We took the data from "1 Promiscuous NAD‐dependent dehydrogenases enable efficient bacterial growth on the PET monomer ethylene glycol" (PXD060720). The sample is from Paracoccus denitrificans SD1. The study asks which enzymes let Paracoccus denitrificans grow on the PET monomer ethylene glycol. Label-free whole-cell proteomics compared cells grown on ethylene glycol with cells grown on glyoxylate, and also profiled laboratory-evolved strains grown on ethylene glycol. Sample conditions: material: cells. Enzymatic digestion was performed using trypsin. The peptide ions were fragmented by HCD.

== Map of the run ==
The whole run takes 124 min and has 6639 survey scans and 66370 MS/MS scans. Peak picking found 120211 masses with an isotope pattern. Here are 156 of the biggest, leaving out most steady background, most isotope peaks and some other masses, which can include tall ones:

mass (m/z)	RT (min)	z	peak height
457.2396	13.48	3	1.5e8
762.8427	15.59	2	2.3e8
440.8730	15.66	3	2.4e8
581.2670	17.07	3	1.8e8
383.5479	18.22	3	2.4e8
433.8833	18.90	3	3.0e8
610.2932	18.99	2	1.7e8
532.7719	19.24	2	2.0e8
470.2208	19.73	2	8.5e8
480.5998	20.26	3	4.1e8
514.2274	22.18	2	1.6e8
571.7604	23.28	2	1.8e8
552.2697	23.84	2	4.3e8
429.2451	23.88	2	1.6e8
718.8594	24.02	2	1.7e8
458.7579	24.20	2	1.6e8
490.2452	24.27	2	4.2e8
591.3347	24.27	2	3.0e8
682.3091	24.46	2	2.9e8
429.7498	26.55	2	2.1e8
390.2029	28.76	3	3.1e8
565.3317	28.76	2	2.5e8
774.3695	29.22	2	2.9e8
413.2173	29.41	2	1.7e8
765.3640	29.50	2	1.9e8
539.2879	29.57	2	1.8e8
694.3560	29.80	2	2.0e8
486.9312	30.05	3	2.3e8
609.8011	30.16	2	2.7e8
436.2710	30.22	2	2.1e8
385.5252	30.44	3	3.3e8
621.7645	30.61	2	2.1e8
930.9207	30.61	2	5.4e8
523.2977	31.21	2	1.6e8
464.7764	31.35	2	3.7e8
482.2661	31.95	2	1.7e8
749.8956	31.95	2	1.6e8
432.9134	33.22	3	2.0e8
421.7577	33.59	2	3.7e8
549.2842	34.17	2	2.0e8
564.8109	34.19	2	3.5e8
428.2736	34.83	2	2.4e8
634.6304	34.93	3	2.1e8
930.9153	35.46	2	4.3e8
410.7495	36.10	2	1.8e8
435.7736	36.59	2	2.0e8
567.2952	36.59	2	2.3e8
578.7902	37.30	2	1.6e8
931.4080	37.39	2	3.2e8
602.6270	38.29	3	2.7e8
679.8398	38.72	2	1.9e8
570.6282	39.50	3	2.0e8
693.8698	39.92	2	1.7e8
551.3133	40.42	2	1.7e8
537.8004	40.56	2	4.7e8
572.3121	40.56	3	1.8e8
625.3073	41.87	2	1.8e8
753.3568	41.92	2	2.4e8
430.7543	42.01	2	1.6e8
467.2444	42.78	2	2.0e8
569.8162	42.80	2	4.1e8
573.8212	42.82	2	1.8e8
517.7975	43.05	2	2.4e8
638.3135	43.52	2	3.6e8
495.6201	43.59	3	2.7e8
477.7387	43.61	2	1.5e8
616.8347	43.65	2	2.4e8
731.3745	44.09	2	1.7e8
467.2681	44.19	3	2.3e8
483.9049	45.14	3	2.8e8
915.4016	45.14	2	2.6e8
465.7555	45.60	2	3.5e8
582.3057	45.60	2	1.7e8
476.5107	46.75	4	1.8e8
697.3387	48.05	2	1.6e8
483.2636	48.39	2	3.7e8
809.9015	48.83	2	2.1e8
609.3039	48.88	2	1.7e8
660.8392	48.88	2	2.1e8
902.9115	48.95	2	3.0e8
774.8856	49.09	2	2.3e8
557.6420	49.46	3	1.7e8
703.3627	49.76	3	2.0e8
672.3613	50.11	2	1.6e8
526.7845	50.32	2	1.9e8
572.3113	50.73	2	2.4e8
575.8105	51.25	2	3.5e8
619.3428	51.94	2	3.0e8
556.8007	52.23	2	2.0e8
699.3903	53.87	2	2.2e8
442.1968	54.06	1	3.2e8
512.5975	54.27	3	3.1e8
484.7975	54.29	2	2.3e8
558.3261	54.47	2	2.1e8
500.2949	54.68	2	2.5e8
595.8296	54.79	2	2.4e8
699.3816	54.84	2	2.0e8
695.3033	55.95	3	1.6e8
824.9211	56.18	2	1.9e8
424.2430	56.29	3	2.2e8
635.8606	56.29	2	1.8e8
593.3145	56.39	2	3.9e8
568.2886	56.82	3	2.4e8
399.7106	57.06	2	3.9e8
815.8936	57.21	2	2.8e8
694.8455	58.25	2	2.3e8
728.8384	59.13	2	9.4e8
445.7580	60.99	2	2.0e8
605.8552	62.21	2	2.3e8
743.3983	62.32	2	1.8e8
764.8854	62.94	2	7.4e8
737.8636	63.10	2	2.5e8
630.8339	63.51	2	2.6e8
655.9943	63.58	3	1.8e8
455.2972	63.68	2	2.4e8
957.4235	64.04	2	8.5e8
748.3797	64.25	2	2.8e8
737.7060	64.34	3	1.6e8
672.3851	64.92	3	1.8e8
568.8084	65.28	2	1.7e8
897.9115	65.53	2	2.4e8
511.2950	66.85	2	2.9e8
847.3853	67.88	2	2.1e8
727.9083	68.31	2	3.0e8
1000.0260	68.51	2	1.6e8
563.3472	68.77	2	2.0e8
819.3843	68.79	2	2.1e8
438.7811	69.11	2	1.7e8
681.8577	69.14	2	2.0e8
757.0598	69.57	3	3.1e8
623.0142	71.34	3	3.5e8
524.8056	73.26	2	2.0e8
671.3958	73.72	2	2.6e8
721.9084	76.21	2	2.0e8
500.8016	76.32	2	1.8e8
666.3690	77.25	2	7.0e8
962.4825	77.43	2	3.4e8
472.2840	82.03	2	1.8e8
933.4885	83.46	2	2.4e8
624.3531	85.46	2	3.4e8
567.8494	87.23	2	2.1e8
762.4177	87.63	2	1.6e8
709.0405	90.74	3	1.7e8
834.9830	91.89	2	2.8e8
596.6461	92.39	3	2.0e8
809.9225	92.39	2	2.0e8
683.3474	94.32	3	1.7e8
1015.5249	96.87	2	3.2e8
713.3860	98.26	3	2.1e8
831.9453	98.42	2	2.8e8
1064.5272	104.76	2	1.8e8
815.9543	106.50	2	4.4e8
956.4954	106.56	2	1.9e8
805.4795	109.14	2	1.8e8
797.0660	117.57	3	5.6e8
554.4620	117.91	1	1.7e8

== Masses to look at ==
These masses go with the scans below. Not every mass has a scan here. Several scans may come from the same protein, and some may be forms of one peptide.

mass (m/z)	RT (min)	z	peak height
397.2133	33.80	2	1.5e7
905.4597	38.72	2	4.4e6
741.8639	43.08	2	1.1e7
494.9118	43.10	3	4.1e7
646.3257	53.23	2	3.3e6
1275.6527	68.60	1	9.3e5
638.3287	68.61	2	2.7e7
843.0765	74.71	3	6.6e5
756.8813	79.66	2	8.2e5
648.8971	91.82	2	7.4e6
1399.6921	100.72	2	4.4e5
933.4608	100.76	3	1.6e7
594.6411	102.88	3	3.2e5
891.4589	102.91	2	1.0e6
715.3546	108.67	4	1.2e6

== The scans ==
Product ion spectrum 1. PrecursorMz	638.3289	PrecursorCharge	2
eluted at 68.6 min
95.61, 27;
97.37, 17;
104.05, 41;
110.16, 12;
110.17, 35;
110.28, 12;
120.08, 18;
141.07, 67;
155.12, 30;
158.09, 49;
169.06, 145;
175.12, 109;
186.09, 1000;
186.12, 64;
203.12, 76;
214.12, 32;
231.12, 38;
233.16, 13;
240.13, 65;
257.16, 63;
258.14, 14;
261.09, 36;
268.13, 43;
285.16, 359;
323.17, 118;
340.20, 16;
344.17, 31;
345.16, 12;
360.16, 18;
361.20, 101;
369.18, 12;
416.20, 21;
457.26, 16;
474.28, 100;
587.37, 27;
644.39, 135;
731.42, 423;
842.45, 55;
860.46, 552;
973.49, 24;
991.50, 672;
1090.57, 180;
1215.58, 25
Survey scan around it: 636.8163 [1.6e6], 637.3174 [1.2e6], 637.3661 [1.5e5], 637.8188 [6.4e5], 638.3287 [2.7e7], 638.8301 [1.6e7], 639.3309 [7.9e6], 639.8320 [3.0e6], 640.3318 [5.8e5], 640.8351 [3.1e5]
Peak assignments: imm(M) (104.05), a2 (158.09), b2-17 (169.06), y1 (175.12), b2 (186.09), NV-28 internal (186.12), VM-28 internal (203.12), NV internal (214.12), VM internal (231.12), SGI-18 internal (240.13), a3 (257.16), SGI internal (258.14), ME internal (261.09), b3-17 (268.13), b3 (285.16), y2-17 (344.17), NVM internal (345.16), VME internal (360.16), y2 (361.20), b4 (416.20), y3-17 (457.26), y3 (474.28), y4 (587.37), y5 (644.39), y6 (731.42), y7-18 (842.45), y7 (860.46), y8-18 (973.49), y8 (991.50), y9 (1090.57)
Top candidate: ANVMESGILWR (confidence 0.99)
Protein: 3-isopropylmalate dehydrogenase (leuB, A1AZ60)

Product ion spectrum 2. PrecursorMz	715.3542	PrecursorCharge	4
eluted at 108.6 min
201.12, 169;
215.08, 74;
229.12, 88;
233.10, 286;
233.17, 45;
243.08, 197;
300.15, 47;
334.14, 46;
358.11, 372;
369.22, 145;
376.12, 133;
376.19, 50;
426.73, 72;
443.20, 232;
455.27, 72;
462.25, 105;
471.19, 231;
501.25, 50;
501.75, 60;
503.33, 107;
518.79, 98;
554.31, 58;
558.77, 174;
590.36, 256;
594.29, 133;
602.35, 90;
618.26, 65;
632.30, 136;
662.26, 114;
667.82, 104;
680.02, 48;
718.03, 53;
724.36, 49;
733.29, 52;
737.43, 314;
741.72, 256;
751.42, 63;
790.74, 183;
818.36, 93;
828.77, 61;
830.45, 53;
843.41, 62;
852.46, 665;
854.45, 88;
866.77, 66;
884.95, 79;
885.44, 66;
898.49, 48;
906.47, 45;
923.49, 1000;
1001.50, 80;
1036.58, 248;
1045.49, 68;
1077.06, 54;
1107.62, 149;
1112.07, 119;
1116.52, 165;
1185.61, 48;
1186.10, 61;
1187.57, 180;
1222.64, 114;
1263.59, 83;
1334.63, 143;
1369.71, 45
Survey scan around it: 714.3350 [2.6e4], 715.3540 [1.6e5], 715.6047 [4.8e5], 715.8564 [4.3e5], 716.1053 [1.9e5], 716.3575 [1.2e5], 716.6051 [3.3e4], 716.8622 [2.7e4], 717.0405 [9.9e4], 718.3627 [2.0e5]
Peak assignments: SL internal (201.12), DL internal (229.12), a2 (233.10), b2-18 (243.08), DAL internal (300.15), FDA internal (334.14), b3-18 (358.11), y6^2 (369.22), b3 (376.12), DLF internal (376.19), y7^2 (426.73), ANLR internal (455.27), y8^2 (462.25), b4-18 (471.19), y4 (503.33), y9^2 (518.79), y10^2 (554.31), y5 (590.36), b5-18 (618.26), PAQCFD internal (662.26), y18^3 (680.02), y19^3 (718.03), y6 (737.43), y20^3 (741.72), y21^3 (790.74), y7 (852.46), y23^3 (866.77), y16^2 (884.95), y8-17 (906.47), y8 (923.49), y9 (1036.58), y10 (1107.62), y20^2 (1112.07), y21^2 (1185.61), y11 (1222.64), y12 (1369.71)
Top candidate: EMDLFANLRPAQCFDALADFSSLKR (confidence 0.90)
Protein: 3-isopropylmalate dehydrogenase (leuB, A1AZ60)

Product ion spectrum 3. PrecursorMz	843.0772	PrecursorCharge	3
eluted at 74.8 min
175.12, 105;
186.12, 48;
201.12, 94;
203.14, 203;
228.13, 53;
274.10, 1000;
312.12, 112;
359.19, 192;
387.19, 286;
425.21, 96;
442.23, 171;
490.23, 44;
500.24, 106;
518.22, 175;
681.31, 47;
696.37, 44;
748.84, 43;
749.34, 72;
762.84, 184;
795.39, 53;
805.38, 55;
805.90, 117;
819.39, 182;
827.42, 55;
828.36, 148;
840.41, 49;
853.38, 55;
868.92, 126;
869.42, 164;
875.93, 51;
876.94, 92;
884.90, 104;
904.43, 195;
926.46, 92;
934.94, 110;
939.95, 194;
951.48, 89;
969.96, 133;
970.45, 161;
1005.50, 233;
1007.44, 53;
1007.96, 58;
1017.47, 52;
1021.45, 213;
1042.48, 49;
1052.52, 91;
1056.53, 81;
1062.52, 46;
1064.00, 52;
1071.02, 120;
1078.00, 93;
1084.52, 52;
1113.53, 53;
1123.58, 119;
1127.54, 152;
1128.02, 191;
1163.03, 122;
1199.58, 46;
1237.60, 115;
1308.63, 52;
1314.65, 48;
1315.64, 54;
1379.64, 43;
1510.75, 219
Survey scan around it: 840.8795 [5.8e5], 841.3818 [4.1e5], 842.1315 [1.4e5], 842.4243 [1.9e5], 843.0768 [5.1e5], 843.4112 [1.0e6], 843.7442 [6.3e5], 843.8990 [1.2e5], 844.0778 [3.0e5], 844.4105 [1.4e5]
Peak assignments: GK internal (186.12), y2 (203.14), b3 (274.10), a4 (359.19), b4 (387.19), a5 (490.23), b11-18^2 (500.24), b5 (518.22), y18^2 (876.94), y9 (926.46), y21^2 (1005.50), b11 (1017.47), b21^2 (1021.45), y22-17^2 (1062.52), y22^2 (1071.02), b22^2 (1078.00), b23^2 (1127.54), b24^2 (1163.03), y13 (1314.65), y15 (1510.75)
Top candidate: TGDLMGAEGGKPVSTAEMGDHIVAAL (confidence 0.90)
Protein: 3-isopropylmalate dehydrogenase (leuB, A1AZ60)

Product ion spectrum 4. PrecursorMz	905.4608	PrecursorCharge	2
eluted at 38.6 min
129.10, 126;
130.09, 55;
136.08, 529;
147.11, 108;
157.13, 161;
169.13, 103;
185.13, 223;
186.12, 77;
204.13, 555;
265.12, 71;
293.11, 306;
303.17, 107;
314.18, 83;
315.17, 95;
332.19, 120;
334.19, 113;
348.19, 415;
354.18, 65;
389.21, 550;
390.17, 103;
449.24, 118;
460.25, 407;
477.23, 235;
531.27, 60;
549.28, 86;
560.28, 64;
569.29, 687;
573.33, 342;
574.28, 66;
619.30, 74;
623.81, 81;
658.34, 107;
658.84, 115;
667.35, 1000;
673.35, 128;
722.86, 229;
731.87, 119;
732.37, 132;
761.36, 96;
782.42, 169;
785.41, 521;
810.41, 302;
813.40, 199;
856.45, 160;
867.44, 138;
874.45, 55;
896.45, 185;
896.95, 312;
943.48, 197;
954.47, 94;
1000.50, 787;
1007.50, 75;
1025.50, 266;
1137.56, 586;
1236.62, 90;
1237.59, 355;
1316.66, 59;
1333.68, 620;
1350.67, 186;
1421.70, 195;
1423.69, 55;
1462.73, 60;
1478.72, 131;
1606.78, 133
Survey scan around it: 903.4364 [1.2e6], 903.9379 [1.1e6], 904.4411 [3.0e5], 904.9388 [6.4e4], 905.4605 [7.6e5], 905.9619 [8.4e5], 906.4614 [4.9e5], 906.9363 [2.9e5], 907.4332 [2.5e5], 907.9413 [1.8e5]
Peak assignments: y1-18 (129.10), y1-17 (130.09), imm(Y) (136.08), y1 (147.11), a2 (157.13), b2 (185.13), y2-18 (186.12), y2 (204.13), YE internal (293.11), y3-18 (314.18), y3-17 (315.17), y3 (332.19), PVH internal (334.19), b3 (348.19), y4 (389.21), YEP internal (390.17), a4 (449.24), y5 (460.25), b4 (477.23), PVHGSA internal (549.28), y12-18^2 (560.28), y12^2 (569.29), y6 (573.33), b5 (574.28), y14-18^2 (658.34), y14-17^2 (658.84), y14^2 (667.35), b6 (673.35), y15-18^2 (722.86), y15^2 (731.87), y15^2 isotope (732.37), a7 (782.42), y8 (785.41), b7 (810.41), y16^2 (813.40), y9 (856.45), b8 (867.44), parent-18^2 (896.45), parent-17^2 (896.95), y10 (943.48), b9 (954.47), y11 (1000.50), b10-18 (1007.50), b10 (1025.50), y12 (1137.56), y13 (1236.62), b12 (1237.59), y14-17 (1316.66), y14 (1333.68), b13 (1350.67), b14 (1421.70), y15 (1462.73), b15 (1478.72), b16 (1606.78)
Top candidate: ALYEPVHGSAPDIAGQGK (confidence 0.99)
Protein: 3-isopropylmalate dehydrogenase (leuB, A1AZ60)

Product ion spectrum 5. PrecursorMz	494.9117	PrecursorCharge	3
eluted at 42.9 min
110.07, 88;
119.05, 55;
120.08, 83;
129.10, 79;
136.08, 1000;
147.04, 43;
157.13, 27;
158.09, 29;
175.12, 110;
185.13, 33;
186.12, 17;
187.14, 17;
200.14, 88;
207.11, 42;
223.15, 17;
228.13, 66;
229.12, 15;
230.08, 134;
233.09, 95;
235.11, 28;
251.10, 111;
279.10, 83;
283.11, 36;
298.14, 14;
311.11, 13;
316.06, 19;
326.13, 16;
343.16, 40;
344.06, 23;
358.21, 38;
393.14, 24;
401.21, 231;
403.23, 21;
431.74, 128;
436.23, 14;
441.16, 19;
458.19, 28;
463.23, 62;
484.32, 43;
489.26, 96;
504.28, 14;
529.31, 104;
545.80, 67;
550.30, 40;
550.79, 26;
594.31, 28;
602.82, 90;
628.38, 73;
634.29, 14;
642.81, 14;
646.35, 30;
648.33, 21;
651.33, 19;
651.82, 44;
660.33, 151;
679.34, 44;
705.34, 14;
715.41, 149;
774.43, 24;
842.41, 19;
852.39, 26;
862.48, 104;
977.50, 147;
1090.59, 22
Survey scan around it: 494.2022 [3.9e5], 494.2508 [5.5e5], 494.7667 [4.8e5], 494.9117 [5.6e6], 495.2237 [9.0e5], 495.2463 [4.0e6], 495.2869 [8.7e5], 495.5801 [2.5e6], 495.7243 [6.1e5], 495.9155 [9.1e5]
Peak assignments: imm(F) (120.08), imm(Y) (136.08), y1-17 (158.09), y1 (175.12), NL-28 internal (200.14), FS-28 internal (207.11), NL internal (228.13), LD internal (229.12), DN internal (230.08), FS internal (235.11), a2 (251.10), b2 (279.10), DNL internal (343.16), y6^2 (358.21), b3 (393.14), y3 (401.21), y7^2 (431.74), DNLD internal (458.19), y8^2 (489.26), y4 (529.31), y9^2 (545.80), y10-17^2 (594.31), y10^2 (602.82), y5 (628.38), y11-18^2 (651.33), y11-17^2 (651.82), y11^2 (660.33), y6 (715.41), y7 (862.48), y8 (977.50), y9 (1090.59)
Top candidate: YDNLDFSVKPER (confidence 0.99)
Protein: 3-isopropylmalate dehydrogenase (leuB, A1AZ60)
Further peaks fit a co-eluting peptide: M[Oxidation]YEFLDR (2+, m/z 495.22): b2 (311.11), y3 (403.23), y4 (550.30), y5 (679.34), y6 (842.41)

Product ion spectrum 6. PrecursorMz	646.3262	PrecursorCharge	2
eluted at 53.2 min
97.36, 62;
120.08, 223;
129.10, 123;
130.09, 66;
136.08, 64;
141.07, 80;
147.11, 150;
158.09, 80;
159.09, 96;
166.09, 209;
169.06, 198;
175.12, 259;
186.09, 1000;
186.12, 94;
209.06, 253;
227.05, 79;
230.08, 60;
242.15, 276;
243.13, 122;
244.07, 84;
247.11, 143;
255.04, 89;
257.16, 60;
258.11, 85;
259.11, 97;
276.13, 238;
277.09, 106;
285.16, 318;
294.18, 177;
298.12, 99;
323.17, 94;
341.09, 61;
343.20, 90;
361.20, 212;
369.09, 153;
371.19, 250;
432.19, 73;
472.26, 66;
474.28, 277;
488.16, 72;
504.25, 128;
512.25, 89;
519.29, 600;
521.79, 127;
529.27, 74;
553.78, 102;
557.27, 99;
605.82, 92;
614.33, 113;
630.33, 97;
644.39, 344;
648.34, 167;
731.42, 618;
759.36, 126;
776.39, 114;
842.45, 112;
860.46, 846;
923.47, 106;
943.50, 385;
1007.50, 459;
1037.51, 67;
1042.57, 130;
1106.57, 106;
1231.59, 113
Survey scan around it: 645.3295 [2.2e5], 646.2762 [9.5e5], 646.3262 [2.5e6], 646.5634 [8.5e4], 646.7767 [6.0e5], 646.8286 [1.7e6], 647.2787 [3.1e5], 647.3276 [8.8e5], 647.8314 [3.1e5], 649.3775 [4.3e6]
Against scan 1, the neutral mass is about 15.99 Da heavier. The peaks in common include that scan's b2, b3, y1, y2, y3, y5, y6 and y7. Shifted by that mass: that scan's b4 to 432.19, y8 to 1007.50, y9 to 1106.57.
Peak assignments: a2 (158.09), imm(W) (159.09), b2-17 (169.06), y1 (175.12), b2 (186.09), VM[Oxidation] internal (247.11), a3 (257.16), M[Oxidation]E internal (277.09), b3 (285.16), y2 (361.20), b4 (432.19), y8-64^2 (472.26), y3 (474.28), y8^2 (504.25), y9-64^2 (521.79), y9^2 (553.78), parent-64^2 (614.33), y5 (644.39), y6 (731.42), y7-18 (842.45), y7 (860.46), y8-64 (943.50), y8 (1007.50), y9-64 (1042.57), y9 (1106.57)
Top candidate: ANVM[Oxidation]ESGILWR (confidence 0.99)
Protein: 3-isopropylmalate dehydrogenase (leuB, A1AZ60)

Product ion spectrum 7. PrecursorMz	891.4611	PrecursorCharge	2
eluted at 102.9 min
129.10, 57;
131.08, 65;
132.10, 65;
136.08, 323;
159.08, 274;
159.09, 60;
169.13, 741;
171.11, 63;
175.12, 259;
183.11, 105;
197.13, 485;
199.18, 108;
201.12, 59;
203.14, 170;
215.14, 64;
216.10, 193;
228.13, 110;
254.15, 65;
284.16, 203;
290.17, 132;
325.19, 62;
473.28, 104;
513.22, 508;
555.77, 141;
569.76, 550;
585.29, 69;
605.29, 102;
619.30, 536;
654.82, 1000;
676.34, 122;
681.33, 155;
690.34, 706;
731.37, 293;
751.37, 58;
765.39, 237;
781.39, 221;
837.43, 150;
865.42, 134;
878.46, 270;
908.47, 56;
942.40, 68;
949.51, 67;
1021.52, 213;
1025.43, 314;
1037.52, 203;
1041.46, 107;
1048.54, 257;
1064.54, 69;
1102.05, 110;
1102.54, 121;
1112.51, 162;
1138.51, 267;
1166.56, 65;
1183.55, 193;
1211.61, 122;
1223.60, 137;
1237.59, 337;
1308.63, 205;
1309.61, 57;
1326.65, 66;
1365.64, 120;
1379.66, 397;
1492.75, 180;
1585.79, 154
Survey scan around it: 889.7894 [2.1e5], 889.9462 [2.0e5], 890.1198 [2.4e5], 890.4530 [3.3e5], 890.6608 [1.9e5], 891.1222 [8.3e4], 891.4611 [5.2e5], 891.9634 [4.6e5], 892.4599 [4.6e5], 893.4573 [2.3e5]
Peak assignments: SA-28 internal (131.08), y1 (132.10), SA internal (159.08), a2 (169.13), VA internal (171.11), LS-18 internal (183.11), b2 (197.13), LS internal (201.12), y2 (203.14), b3 (284.16), y3 (290.17), b10^2 (513.22), b11^2 (569.76), b6 (585.29), b12^2 (619.30), b13^2 (654.82), b14-18^2 (681.33), b14^2 (690.34), b16-18^2 (781.39), b10 (1025.43), b12 (1237.59), b13 (1308.63), b14 (1379.66), b15 (1492.75), y16 (1585.79)
Top candidate: PVSTAEMGDHIVAALSAL (confidence 0.99)
Protein: 3-isopropylmalate dehydrogenase (leuB, A1AZ60)

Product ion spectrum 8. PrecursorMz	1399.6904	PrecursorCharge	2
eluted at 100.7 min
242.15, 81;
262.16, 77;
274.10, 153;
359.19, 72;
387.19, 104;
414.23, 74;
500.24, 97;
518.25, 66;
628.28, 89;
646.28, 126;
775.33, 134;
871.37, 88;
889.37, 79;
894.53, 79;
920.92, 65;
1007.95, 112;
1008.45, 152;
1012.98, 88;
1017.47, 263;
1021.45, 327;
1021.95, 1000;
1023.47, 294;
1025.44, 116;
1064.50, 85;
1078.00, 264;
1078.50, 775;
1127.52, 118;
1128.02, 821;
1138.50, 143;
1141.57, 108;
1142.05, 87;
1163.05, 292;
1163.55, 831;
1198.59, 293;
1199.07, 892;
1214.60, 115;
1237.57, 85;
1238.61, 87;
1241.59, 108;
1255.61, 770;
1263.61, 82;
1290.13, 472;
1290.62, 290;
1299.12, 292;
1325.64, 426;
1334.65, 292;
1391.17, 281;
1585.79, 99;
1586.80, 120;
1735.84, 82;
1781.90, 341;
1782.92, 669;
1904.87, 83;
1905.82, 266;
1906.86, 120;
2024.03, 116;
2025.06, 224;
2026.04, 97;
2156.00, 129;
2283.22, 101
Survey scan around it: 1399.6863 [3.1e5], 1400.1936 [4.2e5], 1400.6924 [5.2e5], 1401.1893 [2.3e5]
Against scan 3, the neutral mass is about 271.16 Da heavier. Recurring here: that scan's b3, b4, b11, b21^2, b22^2, b23^2 and b24^2. Moved by the same mass: that scan's y13 to 1585.79 (y16 here), y15 to 1781.90 (y18 here).
Peak assignments: VAA internal (242.15), b3 (274.10), a4 (359.19), b4 (387.19), b7-18 (628.28), b7 (646.28), b8 (775.33), b10-18 (871.37), b10 (889.37), y9 (894.53), b11 (1017.47), b21^2 (1021.45), b22^2 (1078.00), b23^2 (1127.52), b24^2 (1163.05), b25^2 (1198.59), b27-17^2 (1290.13), b28-17^2 (1325.64), parent-17^2 (1391.17), y16 (1585.79), y16 isotope (1586.80), y18 (1781.90), b20 (1904.87), y21 (2024.03)
Top candidate: TGDLMGAEGGKPVSTAEMGDHIVAALSAL (confidence 0.90)
Protein: 3-isopropylmalate dehydrogenase (leuB, A1AZ60)

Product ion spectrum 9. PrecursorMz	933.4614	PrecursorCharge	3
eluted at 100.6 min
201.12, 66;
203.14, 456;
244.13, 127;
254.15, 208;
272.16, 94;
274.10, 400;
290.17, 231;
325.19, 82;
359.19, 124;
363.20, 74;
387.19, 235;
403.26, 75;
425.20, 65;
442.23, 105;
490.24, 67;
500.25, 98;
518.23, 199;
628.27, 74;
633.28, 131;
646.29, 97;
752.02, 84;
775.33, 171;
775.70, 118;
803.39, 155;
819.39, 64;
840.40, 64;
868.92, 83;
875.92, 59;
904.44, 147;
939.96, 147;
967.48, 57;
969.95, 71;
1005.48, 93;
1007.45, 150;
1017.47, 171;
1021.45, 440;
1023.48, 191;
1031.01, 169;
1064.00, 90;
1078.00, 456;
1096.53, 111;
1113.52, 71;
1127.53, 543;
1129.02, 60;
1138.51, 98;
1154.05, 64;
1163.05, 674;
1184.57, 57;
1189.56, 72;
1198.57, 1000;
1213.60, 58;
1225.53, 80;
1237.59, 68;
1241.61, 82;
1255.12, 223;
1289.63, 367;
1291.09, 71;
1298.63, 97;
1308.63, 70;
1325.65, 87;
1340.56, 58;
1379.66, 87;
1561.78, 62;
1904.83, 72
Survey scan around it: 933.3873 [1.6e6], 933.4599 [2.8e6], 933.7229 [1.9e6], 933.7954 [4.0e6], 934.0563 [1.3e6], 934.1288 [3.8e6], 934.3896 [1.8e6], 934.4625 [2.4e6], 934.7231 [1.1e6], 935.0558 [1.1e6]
The same neutral mass as scan 8, at another charge and at about the same time. Recurring here: that scan's b8, b11, b20, b21^2, b22^2, b23^2, b24^2 and b25^2.
Peak assignments: LS internal (201.12), y2 (203.14), y3-18 (272.16), b3 (274.10), y3 (290.17), a4 (359.19), b4 (387.19), y4 (403.26), a5 (490.24), b5 (518.23), b7-18 (628.27), b7 (646.29), b8 (775.33), b11 (1017.47), b21^2 (1021.45), b22^2 (1078.00), b23^2 (1127.53), b24-18^2 (1154.05), b24^2 (1163.05), b25-18^2 (1189.56), b25^2 (1198.57), b13 (1213.60), b26^2 (1255.12), b27-18^2 (1289.63), b27^2 (1298.63), b20 (1904.83)
Top candidate: TGDLMGAEGGKPVSTAEMGDHIVAALSAL (confidence 0.99)
Protein: 3-isopropylmalate dehydrogenase (leuB, A1AZ60)

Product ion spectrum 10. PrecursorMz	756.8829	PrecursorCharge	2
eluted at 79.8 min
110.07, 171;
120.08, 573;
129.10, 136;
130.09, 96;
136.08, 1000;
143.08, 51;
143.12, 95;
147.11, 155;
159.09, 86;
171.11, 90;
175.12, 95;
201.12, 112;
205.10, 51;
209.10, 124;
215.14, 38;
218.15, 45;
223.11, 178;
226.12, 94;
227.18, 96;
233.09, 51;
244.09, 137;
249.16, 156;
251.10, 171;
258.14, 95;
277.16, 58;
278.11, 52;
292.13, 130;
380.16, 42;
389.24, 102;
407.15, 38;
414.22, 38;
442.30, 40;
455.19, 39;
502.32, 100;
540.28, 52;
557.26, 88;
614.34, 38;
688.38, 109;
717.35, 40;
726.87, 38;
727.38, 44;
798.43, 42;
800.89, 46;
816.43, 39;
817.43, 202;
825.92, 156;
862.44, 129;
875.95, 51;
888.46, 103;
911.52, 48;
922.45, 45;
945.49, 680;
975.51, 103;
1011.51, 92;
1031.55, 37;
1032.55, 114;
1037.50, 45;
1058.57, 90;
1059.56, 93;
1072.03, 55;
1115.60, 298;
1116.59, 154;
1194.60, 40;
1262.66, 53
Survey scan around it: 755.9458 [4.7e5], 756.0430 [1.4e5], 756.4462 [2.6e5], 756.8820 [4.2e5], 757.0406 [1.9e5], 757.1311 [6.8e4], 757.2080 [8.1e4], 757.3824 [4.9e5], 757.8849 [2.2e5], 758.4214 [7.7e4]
Peak assignments: imm(F) (120.08), y1-18 (129.10), y1-17 (130.09), imm(Y) (136.08), GL-28 internal (143.12), y1 (147.11), GL internal (171.11), FG internal (205.10), a2 (223.11), LL internal (227.18), b2-18 (233.09), b2 (251.10), y2-18 (258.14), SFG internal (292.13), b3-18 (380.16), y3 (389.24), b4 (455.19), y4 (502.32), y6 (688.38), y7 (817.43), y8 (888.46), y9 (945.49), y10 (1058.57), y11 (1115.60), y12 (1262.66)
Top candidate: YSFGLGAEADLLEK (confidence 0.99)
Protein: 3-isopropylmalate dehydrogenase (leuB, A1AZ60)

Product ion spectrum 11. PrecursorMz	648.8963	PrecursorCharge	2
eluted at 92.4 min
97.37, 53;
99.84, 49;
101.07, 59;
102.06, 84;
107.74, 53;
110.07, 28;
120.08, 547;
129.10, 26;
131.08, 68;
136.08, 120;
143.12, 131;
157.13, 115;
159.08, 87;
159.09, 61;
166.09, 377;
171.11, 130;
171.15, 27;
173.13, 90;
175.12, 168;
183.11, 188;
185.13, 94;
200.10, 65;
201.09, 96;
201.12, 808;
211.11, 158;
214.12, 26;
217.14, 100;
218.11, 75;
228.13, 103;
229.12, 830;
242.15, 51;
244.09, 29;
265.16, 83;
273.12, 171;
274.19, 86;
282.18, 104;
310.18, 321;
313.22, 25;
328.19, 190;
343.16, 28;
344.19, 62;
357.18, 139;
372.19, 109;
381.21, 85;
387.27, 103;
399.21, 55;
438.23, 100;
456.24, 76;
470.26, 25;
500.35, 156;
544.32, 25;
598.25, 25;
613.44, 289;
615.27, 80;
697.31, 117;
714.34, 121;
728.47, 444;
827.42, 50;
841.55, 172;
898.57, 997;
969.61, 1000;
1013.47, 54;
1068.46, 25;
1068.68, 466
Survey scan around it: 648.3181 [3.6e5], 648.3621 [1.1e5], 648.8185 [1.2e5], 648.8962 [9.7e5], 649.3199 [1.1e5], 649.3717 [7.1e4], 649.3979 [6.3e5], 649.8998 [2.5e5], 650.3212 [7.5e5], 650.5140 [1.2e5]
Peak assignments: a1 (102.06), VA-28 internal (143.12), VA internal (171.11), y1 (175.12), a2 (201.12), b2-18 (211.11), VAG internal (228.13), b2 (229.12), AGL internal (242.15), y2 (274.19), b3-18 (310.18), b3 (328.19), AGLD internal (357.18), b4-18 (381.21), y3 (387.27), b5-18 (438.23), b5 (456.24), y4 (500.35), y5 (613.44), y6 (728.47), y7 (841.55), y8 (898.57), y9 (969.61), y10 (1068.68)
Top candidate: EVVAGLDILIVR (confidence 0.99)
Protein: 3-isopropylmalate dehydrogenase (leuB, A1AZ60)

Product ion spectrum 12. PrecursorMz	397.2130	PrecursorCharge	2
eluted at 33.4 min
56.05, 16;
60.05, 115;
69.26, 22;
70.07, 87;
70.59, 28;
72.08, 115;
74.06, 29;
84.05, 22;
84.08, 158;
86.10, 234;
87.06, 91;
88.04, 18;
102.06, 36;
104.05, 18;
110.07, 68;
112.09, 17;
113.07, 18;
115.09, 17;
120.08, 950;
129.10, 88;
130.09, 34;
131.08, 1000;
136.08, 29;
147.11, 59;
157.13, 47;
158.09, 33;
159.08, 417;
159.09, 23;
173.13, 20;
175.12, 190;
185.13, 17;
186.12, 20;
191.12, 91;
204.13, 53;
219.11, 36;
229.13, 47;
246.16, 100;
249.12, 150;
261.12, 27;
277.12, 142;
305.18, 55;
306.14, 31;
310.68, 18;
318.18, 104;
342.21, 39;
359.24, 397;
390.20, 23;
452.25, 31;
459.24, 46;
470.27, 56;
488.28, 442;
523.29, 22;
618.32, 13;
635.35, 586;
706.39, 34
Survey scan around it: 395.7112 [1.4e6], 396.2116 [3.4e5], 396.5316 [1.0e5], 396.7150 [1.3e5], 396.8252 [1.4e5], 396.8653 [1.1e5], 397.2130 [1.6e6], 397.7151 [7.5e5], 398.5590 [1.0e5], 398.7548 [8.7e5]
Peak assignments: a1 (60.05), imm(E-18) (84.05), imm(L/I) (86.10), imm(E) (102.06), imm(R-17) (112.09), imm(F) (120.08), a2 (131.08), LA-28 internal (157.13), y1-17 (158.09), b2 (159.08), y1 (175.12), LA internal (185.13), AF-28 internal (191.12), AF internal (219.11), y2-17 (229.13), y2 (246.16), FE-28 internal (249.12), FE internal (277.12), b3 (306.14), y5^2 (318.18), y3-17 (342.21), y3 (359.24), FEL internal (390.20), y4-18 (470.27), y4 (488.28), y5-17 (618.32), y5 (635.35), y6 (706.39)
Top candidate: SAFELAR (confidence 0.98)
Protein: 3-isopropylmalate dehydrogenase (leuB, A1AZ60)

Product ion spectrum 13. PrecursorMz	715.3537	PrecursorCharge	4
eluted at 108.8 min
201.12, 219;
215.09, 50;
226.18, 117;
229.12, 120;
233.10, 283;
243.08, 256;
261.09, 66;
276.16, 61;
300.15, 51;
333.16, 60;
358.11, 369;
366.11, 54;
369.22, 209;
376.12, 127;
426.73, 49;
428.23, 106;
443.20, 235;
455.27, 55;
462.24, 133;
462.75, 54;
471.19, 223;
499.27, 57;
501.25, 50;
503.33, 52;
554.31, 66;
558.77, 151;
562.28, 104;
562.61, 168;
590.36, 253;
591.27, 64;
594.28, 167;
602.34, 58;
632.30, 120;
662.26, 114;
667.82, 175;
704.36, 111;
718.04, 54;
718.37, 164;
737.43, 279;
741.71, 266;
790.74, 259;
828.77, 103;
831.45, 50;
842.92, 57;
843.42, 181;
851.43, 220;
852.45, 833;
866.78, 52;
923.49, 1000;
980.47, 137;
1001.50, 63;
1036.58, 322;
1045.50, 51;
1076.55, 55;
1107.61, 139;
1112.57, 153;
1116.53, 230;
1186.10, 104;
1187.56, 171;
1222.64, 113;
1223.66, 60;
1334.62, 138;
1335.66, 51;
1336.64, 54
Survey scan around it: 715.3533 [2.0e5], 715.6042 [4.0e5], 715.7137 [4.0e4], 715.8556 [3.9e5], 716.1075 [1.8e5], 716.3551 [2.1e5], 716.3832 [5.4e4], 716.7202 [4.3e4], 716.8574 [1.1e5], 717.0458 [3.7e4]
The same precursor as scan 2 and at about the same time. Shared peaks include that scan's y9, y10, y10^2, y11, y19^3, y20^3, y21^3 and y23^3.
Peak assignments: SL internal (201.12), DL internal (229.12), a2 (233.10), b2-18 (243.08), b2 (261.09), DAL internal (300.15), FAN internal (333.16), b3-18 (358.11), CFD internal (366.11), y6^2 (369.22), b3 (376.12), y7^2 (426.73), ANLR internal (455.27), b4-18 (471.19), y4 (503.33), y10^2 (554.31), y5 (590.36), PAQCFD internal (662.26), y19^3 (718.04), y6 (737.43), y20^3 (741.71), y21^3 (790.74), y7 (852.45), y23^3 (866.78), y8 (923.49), y9 (1036.58), y19^2 (1076.55), y10 (1107.61), y11 (1222.64)
Top candidate: EMDLFANLRPAQCFDALADFSSLKR (confidence 0.90)
Protein: 3-isopropylmalate dehydrogenase (leuB, A1AZ60)

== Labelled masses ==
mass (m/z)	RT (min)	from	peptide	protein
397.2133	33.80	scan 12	SAFELAR	leuB
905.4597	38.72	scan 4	ALYEPVHGSAPDIAGQGK	leuB
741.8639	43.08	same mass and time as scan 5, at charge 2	YDNLDFSVKPER	leuB
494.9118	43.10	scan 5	YDNLDFSVKPER	leuB
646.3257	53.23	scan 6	ANVM[Oxidation]ESGILWR	leuB
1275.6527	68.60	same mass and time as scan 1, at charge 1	ANVMESGILWR	leuB
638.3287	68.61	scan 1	ANVMESGILWR	leuB
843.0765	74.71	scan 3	TGDLMGAEGGKPVSTAEMGDHIVAAL	leuB
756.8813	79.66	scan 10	YSFGLGAEADLLEK	leuB
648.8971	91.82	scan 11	EVVAGLDILIVR	leuB
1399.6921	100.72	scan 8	TGDLMGAEGGKPVSTAEMGDHIVAALSAL	leuB
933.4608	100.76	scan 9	TGDLMGAEGGKPVSTAEMGDHIVAALSAL	leuB
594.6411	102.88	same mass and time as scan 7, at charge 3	PVSTAEMGDHIVAALSAL	leuB
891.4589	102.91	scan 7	PVSTAEMGDHIVAALSAL	leuB
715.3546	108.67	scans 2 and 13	EMDLFANLRPAQCFDALADFSSLKR	leuB

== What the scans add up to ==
- Scans 1, 2, 3, 4, 5, 6, 7, 8, 9, 10, 11, 12 and 13: 10 peptides of 3-isopropylmalate dehydrogenase (leuB, A1AZ60). These scans cover residues 80-91, 99-135, 181-187, 199-209, 287-304, 320-333 and 345-373 of its 373 residues.